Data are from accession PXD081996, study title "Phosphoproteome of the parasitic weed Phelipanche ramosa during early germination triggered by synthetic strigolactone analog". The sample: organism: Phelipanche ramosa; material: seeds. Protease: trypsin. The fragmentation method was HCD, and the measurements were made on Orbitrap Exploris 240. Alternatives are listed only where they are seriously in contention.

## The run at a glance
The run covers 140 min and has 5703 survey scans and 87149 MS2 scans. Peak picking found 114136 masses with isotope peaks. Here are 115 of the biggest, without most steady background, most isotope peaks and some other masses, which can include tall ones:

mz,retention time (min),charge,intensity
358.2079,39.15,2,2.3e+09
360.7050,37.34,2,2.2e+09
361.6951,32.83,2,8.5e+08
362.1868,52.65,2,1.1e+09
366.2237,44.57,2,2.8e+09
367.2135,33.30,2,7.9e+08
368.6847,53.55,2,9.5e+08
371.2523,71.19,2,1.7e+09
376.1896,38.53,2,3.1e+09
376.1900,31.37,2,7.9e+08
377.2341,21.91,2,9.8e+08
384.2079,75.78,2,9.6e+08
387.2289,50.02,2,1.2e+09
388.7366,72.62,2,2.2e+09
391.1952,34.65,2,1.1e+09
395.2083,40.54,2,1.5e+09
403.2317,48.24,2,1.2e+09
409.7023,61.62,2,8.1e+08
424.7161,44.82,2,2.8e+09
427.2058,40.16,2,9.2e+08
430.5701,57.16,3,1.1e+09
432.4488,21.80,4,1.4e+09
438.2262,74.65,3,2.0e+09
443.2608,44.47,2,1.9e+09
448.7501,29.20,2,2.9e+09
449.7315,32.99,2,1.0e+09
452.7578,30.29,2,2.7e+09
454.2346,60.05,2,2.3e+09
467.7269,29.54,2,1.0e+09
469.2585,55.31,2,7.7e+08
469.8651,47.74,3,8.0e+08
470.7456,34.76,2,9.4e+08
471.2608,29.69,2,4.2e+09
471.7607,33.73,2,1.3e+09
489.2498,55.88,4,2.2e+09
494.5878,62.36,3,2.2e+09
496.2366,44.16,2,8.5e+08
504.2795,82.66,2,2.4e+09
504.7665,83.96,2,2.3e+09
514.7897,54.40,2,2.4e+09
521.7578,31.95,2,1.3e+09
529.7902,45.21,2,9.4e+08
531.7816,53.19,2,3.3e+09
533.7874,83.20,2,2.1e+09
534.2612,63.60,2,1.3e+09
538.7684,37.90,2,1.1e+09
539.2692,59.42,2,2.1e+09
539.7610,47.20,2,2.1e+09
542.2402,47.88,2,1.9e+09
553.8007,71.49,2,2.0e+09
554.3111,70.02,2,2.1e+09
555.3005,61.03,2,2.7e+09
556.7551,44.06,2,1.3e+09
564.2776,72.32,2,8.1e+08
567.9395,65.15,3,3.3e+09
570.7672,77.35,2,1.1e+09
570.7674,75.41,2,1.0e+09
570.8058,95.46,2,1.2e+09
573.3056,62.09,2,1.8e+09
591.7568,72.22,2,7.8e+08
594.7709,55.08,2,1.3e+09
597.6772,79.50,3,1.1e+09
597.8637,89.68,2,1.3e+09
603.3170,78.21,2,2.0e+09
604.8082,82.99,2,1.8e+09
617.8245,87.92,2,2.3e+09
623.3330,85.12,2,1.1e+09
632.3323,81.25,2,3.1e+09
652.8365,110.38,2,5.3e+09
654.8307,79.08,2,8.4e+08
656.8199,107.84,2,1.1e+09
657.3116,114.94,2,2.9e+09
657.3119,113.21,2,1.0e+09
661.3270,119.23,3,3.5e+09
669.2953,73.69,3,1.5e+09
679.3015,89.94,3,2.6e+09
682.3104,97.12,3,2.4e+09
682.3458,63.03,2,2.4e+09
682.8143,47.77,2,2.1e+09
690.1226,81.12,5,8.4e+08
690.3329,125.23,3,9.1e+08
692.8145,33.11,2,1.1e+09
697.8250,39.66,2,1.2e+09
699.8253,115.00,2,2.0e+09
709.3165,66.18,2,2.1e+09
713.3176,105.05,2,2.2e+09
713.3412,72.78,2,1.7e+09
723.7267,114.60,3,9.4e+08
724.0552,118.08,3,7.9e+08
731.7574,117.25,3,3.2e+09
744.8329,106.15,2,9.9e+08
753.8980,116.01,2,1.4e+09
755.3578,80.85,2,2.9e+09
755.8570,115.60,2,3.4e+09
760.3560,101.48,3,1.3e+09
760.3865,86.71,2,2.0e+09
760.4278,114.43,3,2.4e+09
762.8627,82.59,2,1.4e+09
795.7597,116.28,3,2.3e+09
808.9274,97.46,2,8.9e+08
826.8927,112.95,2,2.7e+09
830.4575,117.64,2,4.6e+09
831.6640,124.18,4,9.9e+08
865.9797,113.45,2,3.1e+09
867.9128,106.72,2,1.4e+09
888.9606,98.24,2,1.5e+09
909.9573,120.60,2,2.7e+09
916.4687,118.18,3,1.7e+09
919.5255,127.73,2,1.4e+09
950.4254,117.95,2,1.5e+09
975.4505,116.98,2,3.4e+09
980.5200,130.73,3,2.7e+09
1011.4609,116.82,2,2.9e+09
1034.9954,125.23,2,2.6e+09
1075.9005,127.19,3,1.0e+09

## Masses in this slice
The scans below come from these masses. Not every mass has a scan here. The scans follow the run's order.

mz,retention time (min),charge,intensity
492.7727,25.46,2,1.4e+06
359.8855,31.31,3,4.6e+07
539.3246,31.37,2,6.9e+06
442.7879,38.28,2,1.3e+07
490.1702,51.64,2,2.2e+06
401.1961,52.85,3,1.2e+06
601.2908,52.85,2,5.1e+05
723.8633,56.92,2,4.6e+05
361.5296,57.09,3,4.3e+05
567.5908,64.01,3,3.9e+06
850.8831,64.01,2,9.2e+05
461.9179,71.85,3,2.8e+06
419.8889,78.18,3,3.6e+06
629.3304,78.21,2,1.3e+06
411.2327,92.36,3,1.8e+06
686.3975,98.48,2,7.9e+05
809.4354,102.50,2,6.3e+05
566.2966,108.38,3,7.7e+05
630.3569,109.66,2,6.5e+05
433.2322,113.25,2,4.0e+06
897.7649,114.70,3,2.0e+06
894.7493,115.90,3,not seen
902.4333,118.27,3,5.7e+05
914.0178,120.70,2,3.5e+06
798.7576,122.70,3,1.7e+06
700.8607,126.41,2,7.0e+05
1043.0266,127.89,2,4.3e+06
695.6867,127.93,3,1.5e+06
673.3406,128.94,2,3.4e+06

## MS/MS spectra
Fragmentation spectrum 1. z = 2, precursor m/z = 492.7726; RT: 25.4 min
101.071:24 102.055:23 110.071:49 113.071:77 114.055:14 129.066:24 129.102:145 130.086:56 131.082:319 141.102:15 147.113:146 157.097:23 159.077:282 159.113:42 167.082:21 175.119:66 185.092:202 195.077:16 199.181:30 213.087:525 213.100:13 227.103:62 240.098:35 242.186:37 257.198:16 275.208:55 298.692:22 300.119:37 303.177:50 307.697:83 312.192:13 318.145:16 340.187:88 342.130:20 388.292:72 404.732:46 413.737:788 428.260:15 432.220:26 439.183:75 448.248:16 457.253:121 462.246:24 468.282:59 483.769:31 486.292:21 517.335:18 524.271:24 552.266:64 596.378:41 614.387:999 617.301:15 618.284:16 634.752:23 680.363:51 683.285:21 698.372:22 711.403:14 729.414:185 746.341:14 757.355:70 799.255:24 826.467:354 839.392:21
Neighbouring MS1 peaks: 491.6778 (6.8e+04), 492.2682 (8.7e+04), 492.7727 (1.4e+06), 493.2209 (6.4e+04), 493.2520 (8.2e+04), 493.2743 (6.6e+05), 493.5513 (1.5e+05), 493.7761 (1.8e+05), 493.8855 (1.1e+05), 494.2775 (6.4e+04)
Proposed peptide: ASPDPEIKK, secure
Peak annotations:
147.113	y1
275.208	y2
388.292	y3
517.335	y4
614.387	y5
307.697	y5^2
729.414	y6
826.467	y7
413.737	y7^2
457.253	y8^2
159.077	b2
129.102	y1-H2O
130.086	y1-NH3
257.198	y2-H2O
596.378	y5-H2O
298.692	y5-H2O^2
711.403	y6-H2O
404.732	y7-H2O^2
448.248	y8-H2O^2
131.082	a2
483.769	precursor-H2O^2
157.097	int(SP-CO)
167.082	int(SP-H2O)
185.092	int(SP)
213.087	int(PD)
227.103	int(PE)
242.186	int(IK)
300.119	int(SPD)
340.187	int(PEI)
342.130	int(DPE)
439.183	int(PDPE)
468.282	int(PEIK)
552.266	int(PDPEI)
680.363	int(PDPEIK)
102.055	imm. E

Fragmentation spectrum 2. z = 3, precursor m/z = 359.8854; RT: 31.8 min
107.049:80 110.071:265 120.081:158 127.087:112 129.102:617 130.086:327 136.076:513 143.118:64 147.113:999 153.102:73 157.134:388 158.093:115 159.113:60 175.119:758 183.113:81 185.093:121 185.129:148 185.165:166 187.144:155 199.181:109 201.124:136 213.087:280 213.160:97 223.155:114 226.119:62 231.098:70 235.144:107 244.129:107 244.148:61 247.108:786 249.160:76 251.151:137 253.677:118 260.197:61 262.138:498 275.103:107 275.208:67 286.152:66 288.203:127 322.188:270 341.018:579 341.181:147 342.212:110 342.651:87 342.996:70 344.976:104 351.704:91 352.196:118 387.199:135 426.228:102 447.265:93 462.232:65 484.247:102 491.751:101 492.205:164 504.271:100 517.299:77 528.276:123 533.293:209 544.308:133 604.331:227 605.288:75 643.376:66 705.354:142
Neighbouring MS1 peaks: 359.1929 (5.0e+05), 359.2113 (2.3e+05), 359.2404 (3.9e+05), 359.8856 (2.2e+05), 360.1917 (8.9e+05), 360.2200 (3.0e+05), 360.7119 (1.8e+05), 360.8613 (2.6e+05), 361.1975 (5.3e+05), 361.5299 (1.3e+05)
Proposed peptide: ALHIVGPDKK, secure
Peak annotations:
147.113	y1
275.208	y2
244.148	y4^2
544.308	y5
643.376	y6
447.265	y8^2
185.129	b2
322.188	b3
129.102	y1-H2O
130.086	y1-NH3
235.144	y4-H2O^2
157.134	a2
341.181	int(PDK)
110.071	imm. H

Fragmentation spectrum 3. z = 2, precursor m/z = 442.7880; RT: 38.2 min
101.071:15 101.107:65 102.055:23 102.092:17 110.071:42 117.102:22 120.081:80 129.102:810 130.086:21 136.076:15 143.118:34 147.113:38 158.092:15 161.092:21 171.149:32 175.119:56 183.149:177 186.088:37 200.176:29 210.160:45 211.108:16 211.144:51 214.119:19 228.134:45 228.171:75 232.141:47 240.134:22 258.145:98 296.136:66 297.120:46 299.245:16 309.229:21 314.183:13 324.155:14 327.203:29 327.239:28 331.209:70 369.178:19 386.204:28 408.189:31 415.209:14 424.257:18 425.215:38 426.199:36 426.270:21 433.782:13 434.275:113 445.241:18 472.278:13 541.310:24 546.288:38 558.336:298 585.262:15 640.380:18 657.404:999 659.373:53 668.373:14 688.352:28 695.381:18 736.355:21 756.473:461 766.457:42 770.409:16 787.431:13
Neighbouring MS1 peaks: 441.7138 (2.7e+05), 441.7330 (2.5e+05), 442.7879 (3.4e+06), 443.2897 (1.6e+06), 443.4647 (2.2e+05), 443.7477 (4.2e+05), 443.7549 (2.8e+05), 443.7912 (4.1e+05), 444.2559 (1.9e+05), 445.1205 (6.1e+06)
Proposed peptide: KVVNLVGR, secure
Peak annotations:
175.119	y1
232.141	y2
331.209	y3
558.336	y5
657.404	y6
756.473	y7
228.171	b2
327.239	b3
158.092	y1-NH3
314.183	y3-NH3
541.310	y5-NH3
640.380	y6-NH3
210.160	b2-H2O
211.144	b2-NH3
309.229	b3-H2O
424.257	b4-NH3
101.107	a1
200.176	a2
299.245	a3
433.782	precursor-H2O^2
434.275	precursor-NH3^2
214.119	int(VN)
228.134	int(NL)
327.203	int(VNL)
426.270	int(VVNL)

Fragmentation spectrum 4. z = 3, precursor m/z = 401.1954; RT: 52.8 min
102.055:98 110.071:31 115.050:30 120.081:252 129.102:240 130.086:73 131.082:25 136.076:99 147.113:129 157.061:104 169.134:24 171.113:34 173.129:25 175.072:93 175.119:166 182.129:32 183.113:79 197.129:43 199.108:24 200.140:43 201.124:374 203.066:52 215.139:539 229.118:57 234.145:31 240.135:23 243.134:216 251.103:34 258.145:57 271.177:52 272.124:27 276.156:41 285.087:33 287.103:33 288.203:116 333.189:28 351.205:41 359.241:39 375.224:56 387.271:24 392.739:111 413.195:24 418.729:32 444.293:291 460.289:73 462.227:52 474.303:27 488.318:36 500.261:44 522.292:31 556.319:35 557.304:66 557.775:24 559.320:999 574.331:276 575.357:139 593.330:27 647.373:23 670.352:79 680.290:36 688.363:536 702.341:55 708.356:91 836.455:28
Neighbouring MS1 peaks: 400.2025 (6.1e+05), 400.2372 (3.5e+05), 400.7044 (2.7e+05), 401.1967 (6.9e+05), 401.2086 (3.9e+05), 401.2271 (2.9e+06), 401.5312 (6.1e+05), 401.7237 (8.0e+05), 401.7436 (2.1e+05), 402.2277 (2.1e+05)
Proposed peptide: SDYKDAFVEK, secure
Peak annotations:
147.113	y1
276.156	y2
375.224	y3
522.292	y4
593.330	y5
708.356	y6
836.455	y7
418.729	y7^2
500.261	y8^2
557.775	y9^2
203.066	b2
680.290	b6
129.102	y1-H2O
130.086	y1-NH3
258.145	y2-H2O
175.072	a2
102.055	imm. E
120.081	imm. F
136.076	imm. Y

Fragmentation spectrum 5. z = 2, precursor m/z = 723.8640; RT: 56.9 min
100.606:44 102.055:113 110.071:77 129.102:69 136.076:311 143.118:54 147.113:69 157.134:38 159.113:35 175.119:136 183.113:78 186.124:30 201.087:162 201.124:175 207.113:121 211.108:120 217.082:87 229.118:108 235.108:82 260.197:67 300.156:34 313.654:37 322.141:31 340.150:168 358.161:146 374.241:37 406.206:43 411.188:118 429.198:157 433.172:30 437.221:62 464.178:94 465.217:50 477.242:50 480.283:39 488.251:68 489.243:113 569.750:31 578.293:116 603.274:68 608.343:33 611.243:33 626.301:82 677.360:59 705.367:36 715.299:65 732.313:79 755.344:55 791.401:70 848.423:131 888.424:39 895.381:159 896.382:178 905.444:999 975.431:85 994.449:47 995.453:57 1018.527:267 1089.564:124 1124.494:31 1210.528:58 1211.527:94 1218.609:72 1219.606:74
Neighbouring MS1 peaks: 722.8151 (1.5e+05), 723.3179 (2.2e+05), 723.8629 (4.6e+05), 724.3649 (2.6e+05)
Proposed peptide: EVEAIGGNVSASASR, secure
Peak annotations:
175.119	y1
578.293	y6
677.360	y7
791.401	y8
848.423	y9
905.444	y10
1018.527	y11
1089.564	y12
1218.609	y13
229.118	b2
358.161	b3
429.198	b4
888.424	y10-NH3
211.108	b2-H2O
340.150	b3-H2O
411.188	b4-H2O
102.055	a1
201.124	a2
201.087	int(EA)
300.156	int(VEA)
1219.606	y13 M+1

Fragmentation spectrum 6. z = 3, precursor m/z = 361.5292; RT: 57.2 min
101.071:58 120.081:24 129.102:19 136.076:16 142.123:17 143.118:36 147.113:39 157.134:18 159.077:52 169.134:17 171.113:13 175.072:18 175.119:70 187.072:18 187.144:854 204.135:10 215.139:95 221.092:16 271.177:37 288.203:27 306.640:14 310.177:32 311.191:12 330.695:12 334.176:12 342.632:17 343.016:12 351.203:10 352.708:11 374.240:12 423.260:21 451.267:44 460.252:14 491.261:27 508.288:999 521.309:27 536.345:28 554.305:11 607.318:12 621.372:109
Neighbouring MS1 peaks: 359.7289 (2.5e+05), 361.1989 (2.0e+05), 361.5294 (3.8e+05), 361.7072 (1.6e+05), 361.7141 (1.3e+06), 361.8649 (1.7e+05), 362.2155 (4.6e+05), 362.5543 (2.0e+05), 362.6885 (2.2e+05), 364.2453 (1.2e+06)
Proposed peptide: AIASWHEIR, probable
Peak annotations:
175.119	y1
288.203	y2
554.305	y4
271.177	y2-NH3
157.134	a2

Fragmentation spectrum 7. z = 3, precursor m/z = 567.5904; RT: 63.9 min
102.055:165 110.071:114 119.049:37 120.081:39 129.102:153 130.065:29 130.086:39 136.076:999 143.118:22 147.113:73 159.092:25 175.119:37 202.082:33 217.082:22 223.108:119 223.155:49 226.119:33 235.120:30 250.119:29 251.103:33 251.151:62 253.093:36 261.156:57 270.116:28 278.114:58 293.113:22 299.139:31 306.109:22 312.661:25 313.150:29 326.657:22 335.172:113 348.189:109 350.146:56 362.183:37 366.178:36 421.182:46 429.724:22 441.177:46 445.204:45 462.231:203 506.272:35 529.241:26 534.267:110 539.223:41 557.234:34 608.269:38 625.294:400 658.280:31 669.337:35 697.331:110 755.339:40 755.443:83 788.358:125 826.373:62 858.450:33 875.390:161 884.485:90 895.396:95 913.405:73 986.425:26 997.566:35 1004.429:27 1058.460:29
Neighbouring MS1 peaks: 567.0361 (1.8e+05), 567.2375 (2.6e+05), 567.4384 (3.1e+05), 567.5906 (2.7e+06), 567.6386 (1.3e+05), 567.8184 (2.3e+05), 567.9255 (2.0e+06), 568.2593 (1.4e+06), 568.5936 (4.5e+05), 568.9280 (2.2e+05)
Proposed peptide: APHDLYESYYNSNK, secure
Peak annotations:
147.113	y1
261.156	y2
348.189	y3
462.231	y4
625.294	y5
313.150	y5^2
788.358	y6
875.390	y7
1004.429	y8
421.182	b4
534.267	b5
697.331	b6
826.373	b7
913.405	b8
129.102	y1-H2O
130.086	y1-NH3
445.204	y4-NH3
223.108	y4-NH3^2
608.269	y5-NH3
986.425	y8-H2O
895.396	b8-H2O
1058.460	b9-H2O
506.272	a5
669.337	a6
202.082	int(NS)
217.082	int(ES)
235.120	int(PH)
250.119	int(YN-CO)
251.103	int(SY)
253.093	int(HD)
278.114	int(YN)
293.113	int(YE)
350.146	int(PHD)
366.178	int(HDL)
441.177	int(YYN)
529.241	int(HDLY)
755.339	int(PHDLYE)
102.055	imm. E
110.071	imm. H
136.076	imm. Y

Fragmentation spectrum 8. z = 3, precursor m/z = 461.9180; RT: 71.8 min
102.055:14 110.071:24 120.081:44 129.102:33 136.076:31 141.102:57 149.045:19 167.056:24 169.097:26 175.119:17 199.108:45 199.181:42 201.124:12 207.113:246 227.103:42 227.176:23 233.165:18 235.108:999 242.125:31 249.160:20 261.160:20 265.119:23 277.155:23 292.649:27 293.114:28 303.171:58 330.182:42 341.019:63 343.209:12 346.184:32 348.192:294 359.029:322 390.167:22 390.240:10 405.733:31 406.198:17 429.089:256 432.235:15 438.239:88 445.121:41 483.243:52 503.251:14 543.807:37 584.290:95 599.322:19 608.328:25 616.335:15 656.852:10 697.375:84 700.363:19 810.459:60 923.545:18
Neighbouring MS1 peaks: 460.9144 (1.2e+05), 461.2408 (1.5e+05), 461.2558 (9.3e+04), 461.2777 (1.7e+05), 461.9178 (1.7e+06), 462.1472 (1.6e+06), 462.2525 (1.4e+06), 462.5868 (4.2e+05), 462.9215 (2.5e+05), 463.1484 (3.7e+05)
Proposed peptide: unassigned

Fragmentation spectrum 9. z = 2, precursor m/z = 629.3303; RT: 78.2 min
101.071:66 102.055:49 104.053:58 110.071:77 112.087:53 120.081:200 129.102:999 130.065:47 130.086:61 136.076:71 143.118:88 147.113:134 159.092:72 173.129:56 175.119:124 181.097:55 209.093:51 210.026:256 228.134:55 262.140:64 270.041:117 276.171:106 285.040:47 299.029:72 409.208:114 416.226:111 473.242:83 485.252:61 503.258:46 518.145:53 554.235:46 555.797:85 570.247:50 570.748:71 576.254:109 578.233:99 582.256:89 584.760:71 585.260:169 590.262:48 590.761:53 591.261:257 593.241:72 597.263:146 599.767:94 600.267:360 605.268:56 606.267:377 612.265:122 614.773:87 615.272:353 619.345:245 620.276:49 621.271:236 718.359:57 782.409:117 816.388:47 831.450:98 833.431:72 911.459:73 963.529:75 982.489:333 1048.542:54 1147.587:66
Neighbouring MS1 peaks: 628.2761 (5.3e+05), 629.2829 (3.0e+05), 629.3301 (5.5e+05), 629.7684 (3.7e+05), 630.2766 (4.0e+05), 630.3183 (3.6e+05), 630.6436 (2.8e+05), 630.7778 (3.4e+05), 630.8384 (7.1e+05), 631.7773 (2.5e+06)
Proposed peptide: FKAEYPIFDK, secure
Peak annotations:
147.113	y1
262.140	y2
409.208	y3
619.345	y5
782.409	y6
911.459	y7
982.489	y8
555.797	y9^2
276.171	b2
129.102	y1-H2O
130.086	y1-NH3
718.359	b6-H2O
416.226	b7-H2O^2
473.242	int(PIFD)
102.055	imm. E
120.081	imm. F
136.076	imm. Y

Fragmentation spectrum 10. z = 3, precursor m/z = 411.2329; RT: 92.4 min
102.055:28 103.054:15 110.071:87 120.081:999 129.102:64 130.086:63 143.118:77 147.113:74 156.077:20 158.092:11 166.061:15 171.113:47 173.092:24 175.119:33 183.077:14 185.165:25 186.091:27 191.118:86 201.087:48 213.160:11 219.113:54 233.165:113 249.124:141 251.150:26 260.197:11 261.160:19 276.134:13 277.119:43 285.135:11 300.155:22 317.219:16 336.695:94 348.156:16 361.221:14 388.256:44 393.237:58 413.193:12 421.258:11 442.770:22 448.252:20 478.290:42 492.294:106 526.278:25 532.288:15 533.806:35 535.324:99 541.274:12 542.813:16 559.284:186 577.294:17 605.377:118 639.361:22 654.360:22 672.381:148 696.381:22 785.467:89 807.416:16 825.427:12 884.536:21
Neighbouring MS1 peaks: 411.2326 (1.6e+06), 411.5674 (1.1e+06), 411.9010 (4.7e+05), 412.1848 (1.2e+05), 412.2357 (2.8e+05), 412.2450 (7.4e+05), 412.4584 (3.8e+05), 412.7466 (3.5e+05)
Proposed peptide: FEAVIHFAGLK, secure
Peak annotations:
147.113	y1
260.197	y2
317.219	y3
388.256	y4
535.324	y5
672.381	y6
336.695	y6^2
785.467	y7
393.237	y7^2
884.536	y8
442.770	y8^2
478.290	y9^2
542.813	y10^2
277.119	b2
348.156	b3
129.102	y1-H2O
130.086	y1-NH3
533.806	y10-H2O^2
249.124	a2
143.118	int(AV-CO)
171.113	int(AV)
173.092	int(EA-CO)
183.077	int(EA-H2O)
185.165	int(VI-CO)
191.118	int(FA-CO)
201.087	int(EA)
213.160	int(VI)
219.113	int(FA)
251.150	int(IH)
276.134	int(FAG)
285.135	int(HF)
300.155	int(EAV)
413.193	int(HFAG)
421.258	int(AVIH)
102.055	imm. E
110.071	imm. H
120.081	imm. F

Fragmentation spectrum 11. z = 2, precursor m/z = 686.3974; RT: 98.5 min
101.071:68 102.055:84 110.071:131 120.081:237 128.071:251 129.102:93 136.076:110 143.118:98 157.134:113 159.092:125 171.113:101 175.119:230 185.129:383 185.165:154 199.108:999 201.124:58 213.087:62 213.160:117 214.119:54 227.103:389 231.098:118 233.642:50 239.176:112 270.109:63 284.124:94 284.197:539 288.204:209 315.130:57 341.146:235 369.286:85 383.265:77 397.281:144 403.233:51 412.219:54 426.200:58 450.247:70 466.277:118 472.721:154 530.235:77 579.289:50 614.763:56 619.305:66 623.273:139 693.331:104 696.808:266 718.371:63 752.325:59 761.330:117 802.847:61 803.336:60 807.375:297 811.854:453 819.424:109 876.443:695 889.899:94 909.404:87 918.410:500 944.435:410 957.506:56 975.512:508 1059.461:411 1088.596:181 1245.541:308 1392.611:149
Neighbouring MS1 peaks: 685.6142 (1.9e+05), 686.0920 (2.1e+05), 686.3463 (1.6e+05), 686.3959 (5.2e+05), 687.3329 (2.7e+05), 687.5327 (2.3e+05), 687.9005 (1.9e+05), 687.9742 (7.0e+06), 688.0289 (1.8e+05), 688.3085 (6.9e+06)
Proposed peptide: not identified

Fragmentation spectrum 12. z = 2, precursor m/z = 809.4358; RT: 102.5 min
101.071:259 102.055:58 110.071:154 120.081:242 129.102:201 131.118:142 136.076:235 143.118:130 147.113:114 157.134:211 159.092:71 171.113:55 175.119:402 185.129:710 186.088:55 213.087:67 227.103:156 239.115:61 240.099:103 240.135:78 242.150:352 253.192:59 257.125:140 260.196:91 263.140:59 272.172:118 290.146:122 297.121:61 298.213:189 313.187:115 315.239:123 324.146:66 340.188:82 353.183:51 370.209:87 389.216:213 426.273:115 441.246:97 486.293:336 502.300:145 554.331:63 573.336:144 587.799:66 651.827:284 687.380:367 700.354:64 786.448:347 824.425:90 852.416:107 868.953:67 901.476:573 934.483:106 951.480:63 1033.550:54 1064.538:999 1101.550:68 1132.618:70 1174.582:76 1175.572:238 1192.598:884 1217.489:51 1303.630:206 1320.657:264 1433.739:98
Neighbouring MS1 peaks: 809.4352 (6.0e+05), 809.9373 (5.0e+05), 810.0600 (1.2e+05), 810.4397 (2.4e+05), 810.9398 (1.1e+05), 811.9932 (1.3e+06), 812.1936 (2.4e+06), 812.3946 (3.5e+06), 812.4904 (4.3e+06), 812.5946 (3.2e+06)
Proposed peptide: IALQQYDVNAIVDR, secure
Peak annotations:
175.119	y1
290.146	y2
389.216	y3
502.300	y4
573.336	y5
687.380	y6
786.448	y7
901.476	y8
1064.538	y9
1192.598	y10
1320.657	y11
1433.739	y12
185.129	b2
298.213	b3
426.273	b4
554.331	b5
1174.582	y10-H2O
1175.572	y10-NH3
587.799	y10-H2O^2
1303.630	y11-NH3
651.827	y11-H2O^2
157.134	a2
186.088	int(NA)
242.150	int(LQ)
257.125	int(QQ)
313.187	int(ALQ)
370.209	int(LQQ)
441.246	int(ALQQ)
101.071	imm. Q
136.076	imm. Y

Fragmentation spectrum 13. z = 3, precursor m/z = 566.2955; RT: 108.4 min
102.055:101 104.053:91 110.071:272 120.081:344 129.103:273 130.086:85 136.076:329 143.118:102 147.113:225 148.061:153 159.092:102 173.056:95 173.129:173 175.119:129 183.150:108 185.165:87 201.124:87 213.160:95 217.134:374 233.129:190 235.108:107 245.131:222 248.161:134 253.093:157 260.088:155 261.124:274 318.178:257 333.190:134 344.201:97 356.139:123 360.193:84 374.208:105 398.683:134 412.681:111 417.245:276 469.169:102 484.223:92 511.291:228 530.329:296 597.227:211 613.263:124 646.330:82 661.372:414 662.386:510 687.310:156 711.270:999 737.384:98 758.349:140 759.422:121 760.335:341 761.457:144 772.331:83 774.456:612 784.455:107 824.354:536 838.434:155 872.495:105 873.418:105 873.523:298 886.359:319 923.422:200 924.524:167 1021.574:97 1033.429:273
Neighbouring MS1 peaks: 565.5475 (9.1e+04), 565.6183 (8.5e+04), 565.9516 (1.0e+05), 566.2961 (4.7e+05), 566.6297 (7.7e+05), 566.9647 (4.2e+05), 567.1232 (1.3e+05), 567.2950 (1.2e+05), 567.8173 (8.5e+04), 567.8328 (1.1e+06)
Proposed peptide: DHTDQNIVIMLVGNK, secure
Peak annotations:
147.113	y1
318.178	y3
417.245	y4
530.329	y5
661.372	y6
774.456	y7
873.523	y8
253.093	b2
469.169	b4
597.227	b5
711.270	b6
356.139	b6^2
824.354	b7
412.681	b7^2
923.422	b8
129.103	y1-H2O
130.086	y1-NH3
185.165	int(IV-CO)
213.160	int(IV)
245.131	int(IM)
344.201	int(VIM)
104.053	imm. M
110.071	imm. H

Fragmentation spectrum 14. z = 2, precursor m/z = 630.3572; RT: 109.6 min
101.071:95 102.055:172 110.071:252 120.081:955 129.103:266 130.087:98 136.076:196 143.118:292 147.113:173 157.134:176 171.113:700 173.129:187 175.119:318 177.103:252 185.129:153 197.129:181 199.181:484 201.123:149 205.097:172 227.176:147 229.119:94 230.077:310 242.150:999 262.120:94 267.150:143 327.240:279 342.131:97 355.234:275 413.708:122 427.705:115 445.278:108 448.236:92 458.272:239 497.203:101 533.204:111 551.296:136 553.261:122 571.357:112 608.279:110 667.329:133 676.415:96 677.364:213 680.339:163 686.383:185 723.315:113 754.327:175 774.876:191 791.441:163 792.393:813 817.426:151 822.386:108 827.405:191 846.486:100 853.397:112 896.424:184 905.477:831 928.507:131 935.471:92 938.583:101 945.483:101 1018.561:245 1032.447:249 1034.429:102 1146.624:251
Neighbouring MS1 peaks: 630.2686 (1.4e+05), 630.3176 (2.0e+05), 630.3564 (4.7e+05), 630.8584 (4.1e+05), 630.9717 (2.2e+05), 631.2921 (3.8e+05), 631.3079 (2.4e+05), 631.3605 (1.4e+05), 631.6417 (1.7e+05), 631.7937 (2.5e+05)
Proposed peptide: LGALLDTMNALK, secure
Peak annotations:
147.113	y1
445.278	y4
677.364	y6
792.393	y7
905.477	y8
1018.561	y9
1146.624	y11
171.113	b2
242.150	b3
355.234	b4
129.103	y1-H2O
130.087	y1-NH3
143.118	a2
327.240	a4

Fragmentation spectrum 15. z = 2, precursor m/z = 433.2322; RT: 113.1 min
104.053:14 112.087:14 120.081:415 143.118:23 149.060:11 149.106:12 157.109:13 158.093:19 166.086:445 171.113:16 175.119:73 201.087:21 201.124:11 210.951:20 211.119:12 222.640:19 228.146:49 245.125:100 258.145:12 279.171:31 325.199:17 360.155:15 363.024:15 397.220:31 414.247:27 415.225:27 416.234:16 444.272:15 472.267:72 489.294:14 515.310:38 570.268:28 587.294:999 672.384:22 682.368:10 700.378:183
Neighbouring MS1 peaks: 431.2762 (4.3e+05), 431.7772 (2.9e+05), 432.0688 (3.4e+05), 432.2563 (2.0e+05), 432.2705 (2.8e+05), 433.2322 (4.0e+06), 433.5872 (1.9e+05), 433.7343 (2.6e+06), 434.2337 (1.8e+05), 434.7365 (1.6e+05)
Proposed peptide: RAMLDLF, probable
Peak annotations:
166.086	y1
279.171	y2
228.146	b2
472.267	b4
587.294	b5
700.378	b6
211.119	b2-NH3
570.268	b5-NH3
682.368	b6-H2O
444.272	a4
672.384	a6
360.155	int(MLD)
104.053	imm. M
112.087	imm. R-NH3
120.081	imm. F

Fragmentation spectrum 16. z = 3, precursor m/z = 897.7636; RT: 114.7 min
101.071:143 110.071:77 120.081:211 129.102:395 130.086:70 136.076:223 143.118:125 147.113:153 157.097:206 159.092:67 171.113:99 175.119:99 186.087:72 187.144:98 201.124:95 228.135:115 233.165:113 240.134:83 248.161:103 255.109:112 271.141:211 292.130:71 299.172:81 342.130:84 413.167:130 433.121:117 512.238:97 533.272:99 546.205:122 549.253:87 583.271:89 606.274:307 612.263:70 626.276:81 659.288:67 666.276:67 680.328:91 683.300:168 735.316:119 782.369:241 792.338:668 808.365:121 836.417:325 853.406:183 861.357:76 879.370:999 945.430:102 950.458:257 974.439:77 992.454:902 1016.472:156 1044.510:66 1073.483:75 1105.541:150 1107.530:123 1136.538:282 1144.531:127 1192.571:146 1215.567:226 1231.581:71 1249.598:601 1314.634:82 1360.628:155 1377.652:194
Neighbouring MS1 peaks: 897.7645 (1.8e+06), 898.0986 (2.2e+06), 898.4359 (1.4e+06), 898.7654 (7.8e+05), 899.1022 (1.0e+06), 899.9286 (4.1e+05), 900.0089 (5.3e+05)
Proposed peptide: GVNPDEAVAYGAAVQGSILSGEGGDETK, secure
Peak annotations:
147.113	y1
248.161	y2
549.253	y5
606.274	y6
735.316	y7
792.338	y8
879.370	y9
992.454	y10
1105.541	y11
1192.571	y12
1249.598	y13
1377.652	y14
157.097	b2
271.141	b3
612.263	b6
683.300	b7
782.369	b8
853.406	b9
1016.472	b10
1073.483	b11
1144.531	b12
1215.567	b13
1314.634	b14
130.086	y1-NH3
861.357	y9-H2O
974.439	y10-H2O
1231.581	y13-H2O
1360.628	y14-NH3
680.328	y14-H2O^2
666.276	b7-NH3
129.102	a2
143.118	int(AV-CO)
171.113	int(AV)
186.087	int(QG)
201.124	int(SI)
228.135	int(VQ)
292.130	int(AYG)
299.172	int(AVQ)
342.130	int(PDE)
413.167	int(PDEA)
512.238	int(PDEAV)
583.271	int(PDEAVA)
101.071	imm. Q
136.076	imm. Y

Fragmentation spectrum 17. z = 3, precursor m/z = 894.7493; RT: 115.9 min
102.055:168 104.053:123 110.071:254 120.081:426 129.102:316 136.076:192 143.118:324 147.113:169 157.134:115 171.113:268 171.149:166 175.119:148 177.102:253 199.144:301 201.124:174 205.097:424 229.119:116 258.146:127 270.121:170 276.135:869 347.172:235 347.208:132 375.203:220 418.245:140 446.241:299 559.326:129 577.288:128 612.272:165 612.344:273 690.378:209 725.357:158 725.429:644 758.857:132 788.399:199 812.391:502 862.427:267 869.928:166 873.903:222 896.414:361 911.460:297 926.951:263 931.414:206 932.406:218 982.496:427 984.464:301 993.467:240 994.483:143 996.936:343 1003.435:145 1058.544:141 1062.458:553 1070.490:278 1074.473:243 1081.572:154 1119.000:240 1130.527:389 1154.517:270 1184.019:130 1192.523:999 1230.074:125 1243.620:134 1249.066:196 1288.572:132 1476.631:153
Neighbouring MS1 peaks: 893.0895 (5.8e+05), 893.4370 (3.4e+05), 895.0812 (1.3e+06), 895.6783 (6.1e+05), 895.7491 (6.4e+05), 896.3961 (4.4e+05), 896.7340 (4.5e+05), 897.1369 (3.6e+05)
Proposed peptide: GFAVAIMMDTEGSEIHMGDLGGASSAK, secure
Peak annotations:
147.113	y1
862.427	y10
993.467	y11
1130.527	y12
1243.620	y13
758.857	y16^2
873.903	y18^2
931.414	y19^2
1062.458	y21^2
1119.000	y22^2
1154.517	y23^2
205.097	b2
276.135	b3
375.203	b4
446.241	b5
559.326	b6
996.936	b19^2
129.102	y1-H2O
201.124	y2-NH3
177.102	a2
347.208	a4
418.245	a5
143.118	int(AV-CO)
171.113	int(AV)
229.119	int(DL)
102.055	imm. E
104.053	imm. M
110.071	imm. H
120.081	imm. F

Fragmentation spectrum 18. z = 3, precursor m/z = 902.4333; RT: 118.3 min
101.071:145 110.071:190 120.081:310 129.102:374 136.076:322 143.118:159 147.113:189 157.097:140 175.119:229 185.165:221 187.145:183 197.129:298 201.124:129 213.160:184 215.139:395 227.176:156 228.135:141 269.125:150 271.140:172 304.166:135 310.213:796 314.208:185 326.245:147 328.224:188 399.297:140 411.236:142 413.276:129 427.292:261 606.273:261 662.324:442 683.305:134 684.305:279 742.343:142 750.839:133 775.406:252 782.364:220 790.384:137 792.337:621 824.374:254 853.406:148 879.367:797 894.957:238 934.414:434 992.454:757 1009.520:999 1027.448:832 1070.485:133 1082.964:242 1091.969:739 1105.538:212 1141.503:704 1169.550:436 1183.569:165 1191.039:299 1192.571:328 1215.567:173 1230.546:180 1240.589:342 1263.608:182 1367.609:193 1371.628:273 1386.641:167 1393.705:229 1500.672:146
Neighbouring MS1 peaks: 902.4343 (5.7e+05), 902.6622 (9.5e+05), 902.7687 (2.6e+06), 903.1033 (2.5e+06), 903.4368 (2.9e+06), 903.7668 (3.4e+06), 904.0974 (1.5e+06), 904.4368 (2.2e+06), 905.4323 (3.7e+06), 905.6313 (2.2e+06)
Proposed peptide: unknown

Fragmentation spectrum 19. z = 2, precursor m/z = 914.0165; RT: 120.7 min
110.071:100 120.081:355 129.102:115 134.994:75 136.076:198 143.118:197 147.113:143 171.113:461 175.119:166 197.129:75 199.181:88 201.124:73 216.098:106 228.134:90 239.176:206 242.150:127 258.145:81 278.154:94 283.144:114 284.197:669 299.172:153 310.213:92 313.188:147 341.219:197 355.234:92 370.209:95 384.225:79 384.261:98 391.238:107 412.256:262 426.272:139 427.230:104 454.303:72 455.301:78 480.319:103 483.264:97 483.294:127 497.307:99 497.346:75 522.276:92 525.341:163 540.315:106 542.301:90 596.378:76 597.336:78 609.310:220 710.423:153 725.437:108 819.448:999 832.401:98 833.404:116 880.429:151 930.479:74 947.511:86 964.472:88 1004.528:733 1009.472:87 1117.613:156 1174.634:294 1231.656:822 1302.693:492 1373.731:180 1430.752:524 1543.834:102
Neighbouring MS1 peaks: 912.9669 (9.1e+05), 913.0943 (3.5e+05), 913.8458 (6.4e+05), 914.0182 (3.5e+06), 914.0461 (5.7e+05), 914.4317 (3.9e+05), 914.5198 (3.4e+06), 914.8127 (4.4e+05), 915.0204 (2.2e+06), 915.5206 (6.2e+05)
Proposed peptide: VAILGAAGGIGQPLAM[Oxidation]LMK, secure
Peak annotations:
147.113	y1
278.154	y2
391.238	y3
609.310	y5
819.448	y7
947.511	y8
1004.528	y9
1117.613	y10
1174.634	y11
1231.656	y12
1302.693	y13
1373.731	y14
1430.752	y15
1543.834	y16
171.113	b2
284.197	b3
454.303	b5
525.341	b6
596.378	b7
710.423	b9
129.102	y1-H2O
930.479	y8-NH3
143.118	a2
497.346	a6
228.134	int(GGI)
242.150	int(LGA)
299.172	int(IGQ)
313.188	int(LGAA)
355.234	int(AILG)
542.301	int(PLAM[Oxidation]L)

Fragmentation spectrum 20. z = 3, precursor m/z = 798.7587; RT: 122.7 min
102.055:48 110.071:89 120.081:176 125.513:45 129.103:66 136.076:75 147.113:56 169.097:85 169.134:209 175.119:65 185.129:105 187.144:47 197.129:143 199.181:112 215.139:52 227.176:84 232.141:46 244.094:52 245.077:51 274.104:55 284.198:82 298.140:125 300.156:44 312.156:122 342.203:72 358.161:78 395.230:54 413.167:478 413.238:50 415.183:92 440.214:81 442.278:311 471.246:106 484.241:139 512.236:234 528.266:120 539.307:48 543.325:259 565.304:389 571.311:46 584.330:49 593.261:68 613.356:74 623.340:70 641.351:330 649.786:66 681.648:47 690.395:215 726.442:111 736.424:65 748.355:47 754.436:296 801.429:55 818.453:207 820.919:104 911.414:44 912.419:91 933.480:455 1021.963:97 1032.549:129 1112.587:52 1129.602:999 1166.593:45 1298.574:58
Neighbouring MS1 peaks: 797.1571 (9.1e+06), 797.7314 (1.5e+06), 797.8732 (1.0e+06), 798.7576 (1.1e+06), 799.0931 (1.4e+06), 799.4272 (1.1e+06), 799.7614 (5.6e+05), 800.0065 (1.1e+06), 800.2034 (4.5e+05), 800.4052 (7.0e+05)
Proposed peptide: LLDELGIPAEDVPVDQFTPLGR, secure
Peak annotations:
175.119	y1
232.141	y2
442.278	y4
543.325	y5
690.395	y6
818.453	y7
933.480	y8
1032.549	y9
1129.602	y10
565.304	y10^2
820.919	y15^2
227.176	b2
342.203	b3
471.246	b4
584.330	b5
641.351	b6
754.436	b7
1166.593	b11
801.429	y7-NH3
623.340	b6-H2O
736.424	b7-H2O
199.181	a2
613.356	a6
726.442	a7
169.097	int(PA)
169.134	int(VP-CO)
197.129	int(VP)
244.094	int(DQ)
245.077	int(DE)
284.198	int(LGI)
298.140	int(PAE)
300.156	int(ELG)
312.156	int(DVP)
358.161	int(LDE)
413.167	int(PAED)
413.238	int(ELGI)
415.183	int(DELG)
440.214	int(PVDQ)
512.236	int(PAEDV)
102.055	imm. E
120.081	imm. F

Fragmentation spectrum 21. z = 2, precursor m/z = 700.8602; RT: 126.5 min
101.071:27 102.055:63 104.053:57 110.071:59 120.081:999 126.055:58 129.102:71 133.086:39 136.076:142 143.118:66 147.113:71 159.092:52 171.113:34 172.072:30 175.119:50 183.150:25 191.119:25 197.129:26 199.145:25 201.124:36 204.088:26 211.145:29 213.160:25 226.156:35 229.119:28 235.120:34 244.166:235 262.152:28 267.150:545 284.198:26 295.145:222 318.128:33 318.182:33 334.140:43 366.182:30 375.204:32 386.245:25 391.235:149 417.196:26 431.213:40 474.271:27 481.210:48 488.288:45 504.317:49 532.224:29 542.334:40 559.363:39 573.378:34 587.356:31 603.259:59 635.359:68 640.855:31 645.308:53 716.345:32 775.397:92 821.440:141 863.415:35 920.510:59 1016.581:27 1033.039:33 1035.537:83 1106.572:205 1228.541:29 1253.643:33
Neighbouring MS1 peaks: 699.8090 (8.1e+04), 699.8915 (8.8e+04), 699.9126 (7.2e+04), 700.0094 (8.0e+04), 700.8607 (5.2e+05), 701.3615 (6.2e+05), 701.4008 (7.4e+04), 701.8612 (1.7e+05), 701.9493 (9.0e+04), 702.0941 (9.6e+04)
Proposed peptide: FFADVWMLFPK, secure
Peak annotations:
147.113	y1
244.166	y2
391.235	y3
504.317	y4
635.359	y5
318.182	y5^2
821.440	y6
920.510	y7
1035.537	y8
1106.572	y9
1253.643	y10
295.145	b2
366.182	b3
481.210	b4
129.102	y1-H2O
226.156	y2-H2O
267.150	a2
318.128	int(WM)
334.140	int(FAD)
417.196	int(VWM)
431.213	int(WML)
532.224	int(DVWM)
104.053	imm. M
120.081	imm. F
159.092	imm. W

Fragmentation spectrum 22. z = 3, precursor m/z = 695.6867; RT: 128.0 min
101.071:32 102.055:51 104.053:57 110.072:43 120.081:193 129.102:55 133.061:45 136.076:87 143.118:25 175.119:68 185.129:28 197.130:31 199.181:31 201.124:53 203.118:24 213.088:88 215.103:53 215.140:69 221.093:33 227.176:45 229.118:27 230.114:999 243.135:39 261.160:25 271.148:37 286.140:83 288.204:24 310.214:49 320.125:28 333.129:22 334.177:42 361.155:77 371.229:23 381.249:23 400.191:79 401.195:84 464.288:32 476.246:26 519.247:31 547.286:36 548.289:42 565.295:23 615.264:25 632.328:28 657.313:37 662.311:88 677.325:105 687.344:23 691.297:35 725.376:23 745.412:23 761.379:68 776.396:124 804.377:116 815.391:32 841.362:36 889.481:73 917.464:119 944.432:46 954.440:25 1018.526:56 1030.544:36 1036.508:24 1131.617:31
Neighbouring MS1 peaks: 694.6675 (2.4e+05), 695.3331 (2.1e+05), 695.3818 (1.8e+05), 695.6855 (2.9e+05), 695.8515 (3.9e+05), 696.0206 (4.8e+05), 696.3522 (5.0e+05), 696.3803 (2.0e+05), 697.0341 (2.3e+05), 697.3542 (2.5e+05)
Proposed peptide: VDAVDDPELLELVEMELR, secure
Peak annotations:
175.119	y1
288.204	y2
548.289	y4
677.325	y5
776.396	y6
889.481	y7
1018.526	y8
1131.617	y9
215.103	b2
286.140	b3
615.264	b6
841.362	b8
954.440	b9
102.055	imm. E
104.053	imm. M

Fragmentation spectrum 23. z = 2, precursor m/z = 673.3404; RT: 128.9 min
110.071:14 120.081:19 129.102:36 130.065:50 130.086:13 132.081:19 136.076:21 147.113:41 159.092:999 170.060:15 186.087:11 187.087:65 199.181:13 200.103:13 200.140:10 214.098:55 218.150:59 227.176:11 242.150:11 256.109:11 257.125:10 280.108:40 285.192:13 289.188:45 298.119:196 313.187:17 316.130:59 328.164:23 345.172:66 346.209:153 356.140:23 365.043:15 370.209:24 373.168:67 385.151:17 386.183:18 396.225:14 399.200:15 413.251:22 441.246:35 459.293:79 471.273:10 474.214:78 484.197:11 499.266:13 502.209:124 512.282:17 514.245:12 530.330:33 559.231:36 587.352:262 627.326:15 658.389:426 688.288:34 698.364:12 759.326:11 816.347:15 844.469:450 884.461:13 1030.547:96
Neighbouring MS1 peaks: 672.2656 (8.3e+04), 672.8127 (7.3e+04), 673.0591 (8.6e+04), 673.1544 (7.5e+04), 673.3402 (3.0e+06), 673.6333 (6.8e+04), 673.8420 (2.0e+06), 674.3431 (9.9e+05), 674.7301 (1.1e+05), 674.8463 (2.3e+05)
Proposed peptide: [Acetyl]-SWWWAGAIGAAK, secure
Peak annotations:
147.113	y1
218.150	y2
289.188	y3
346.209	y4
459.293	y5
530.330	y6
587.352	y7
658.389	y8
844.469	y9
1030.547	y10
316.130	b2
502.209	b3
688.288	b4
759.326	b5
816.347	b6
129.102	y1-H2O
130.086	y1-NH3
200.140	y2-H2O
298.119	b2-H2O
484.197	b3-H2O
474.214	a3
200.103	int(AGA)
242.150	int(GAI)
313.187	int(AGAI)
345.172	int(WW-CO)
373.168	int(WW)
386.183	int(WAGA)
159.092	imm. W

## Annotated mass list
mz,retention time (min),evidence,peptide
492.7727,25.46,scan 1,ASPDPEIKK
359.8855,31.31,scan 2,ALHIVGPDKK
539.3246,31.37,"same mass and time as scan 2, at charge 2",ALHIVGPDKK
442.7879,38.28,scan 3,KVVNLVGR
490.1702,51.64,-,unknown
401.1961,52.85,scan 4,SDYKDAFVEK
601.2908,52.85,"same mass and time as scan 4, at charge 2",SDYKDAFVEK
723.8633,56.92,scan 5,EVEAIGGNVSASASR
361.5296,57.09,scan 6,AIASWHEIR
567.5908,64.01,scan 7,APHDLYESYYNSNK
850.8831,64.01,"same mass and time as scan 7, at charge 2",APHDLYESYYNSNK
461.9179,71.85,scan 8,unknown
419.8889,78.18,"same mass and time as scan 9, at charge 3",FKAEYPIFDK
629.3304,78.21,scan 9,FKAEYPIFDK
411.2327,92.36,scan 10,FEAVIHFAGLK
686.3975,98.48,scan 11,unknown
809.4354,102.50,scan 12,IALQQYDVNAIVDR
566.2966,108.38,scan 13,DHTDQNIVIMLVGNK
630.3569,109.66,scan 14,LGALLDTMNALK
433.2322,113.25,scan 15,RAMLDLF
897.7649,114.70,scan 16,GVNPDEAVAYGAAVQGSILSGEGGDETK
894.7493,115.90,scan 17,GFAVAIMMDTEGSEIHMGDLGGASSAK
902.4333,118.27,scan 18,unknown
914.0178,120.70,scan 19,VAILGAAGGIGQPLAM[Oxidation]LMK
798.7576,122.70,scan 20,LLDELGIPAEDVPVDQFTPLGR
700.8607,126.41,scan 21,FFADVWMLFPK
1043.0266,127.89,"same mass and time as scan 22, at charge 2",VDAVDDPELLELVEMELR
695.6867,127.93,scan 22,VDAVDDPELLELVEMELR
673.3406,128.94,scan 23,[Acetyl]-SWWWAGAIGAAK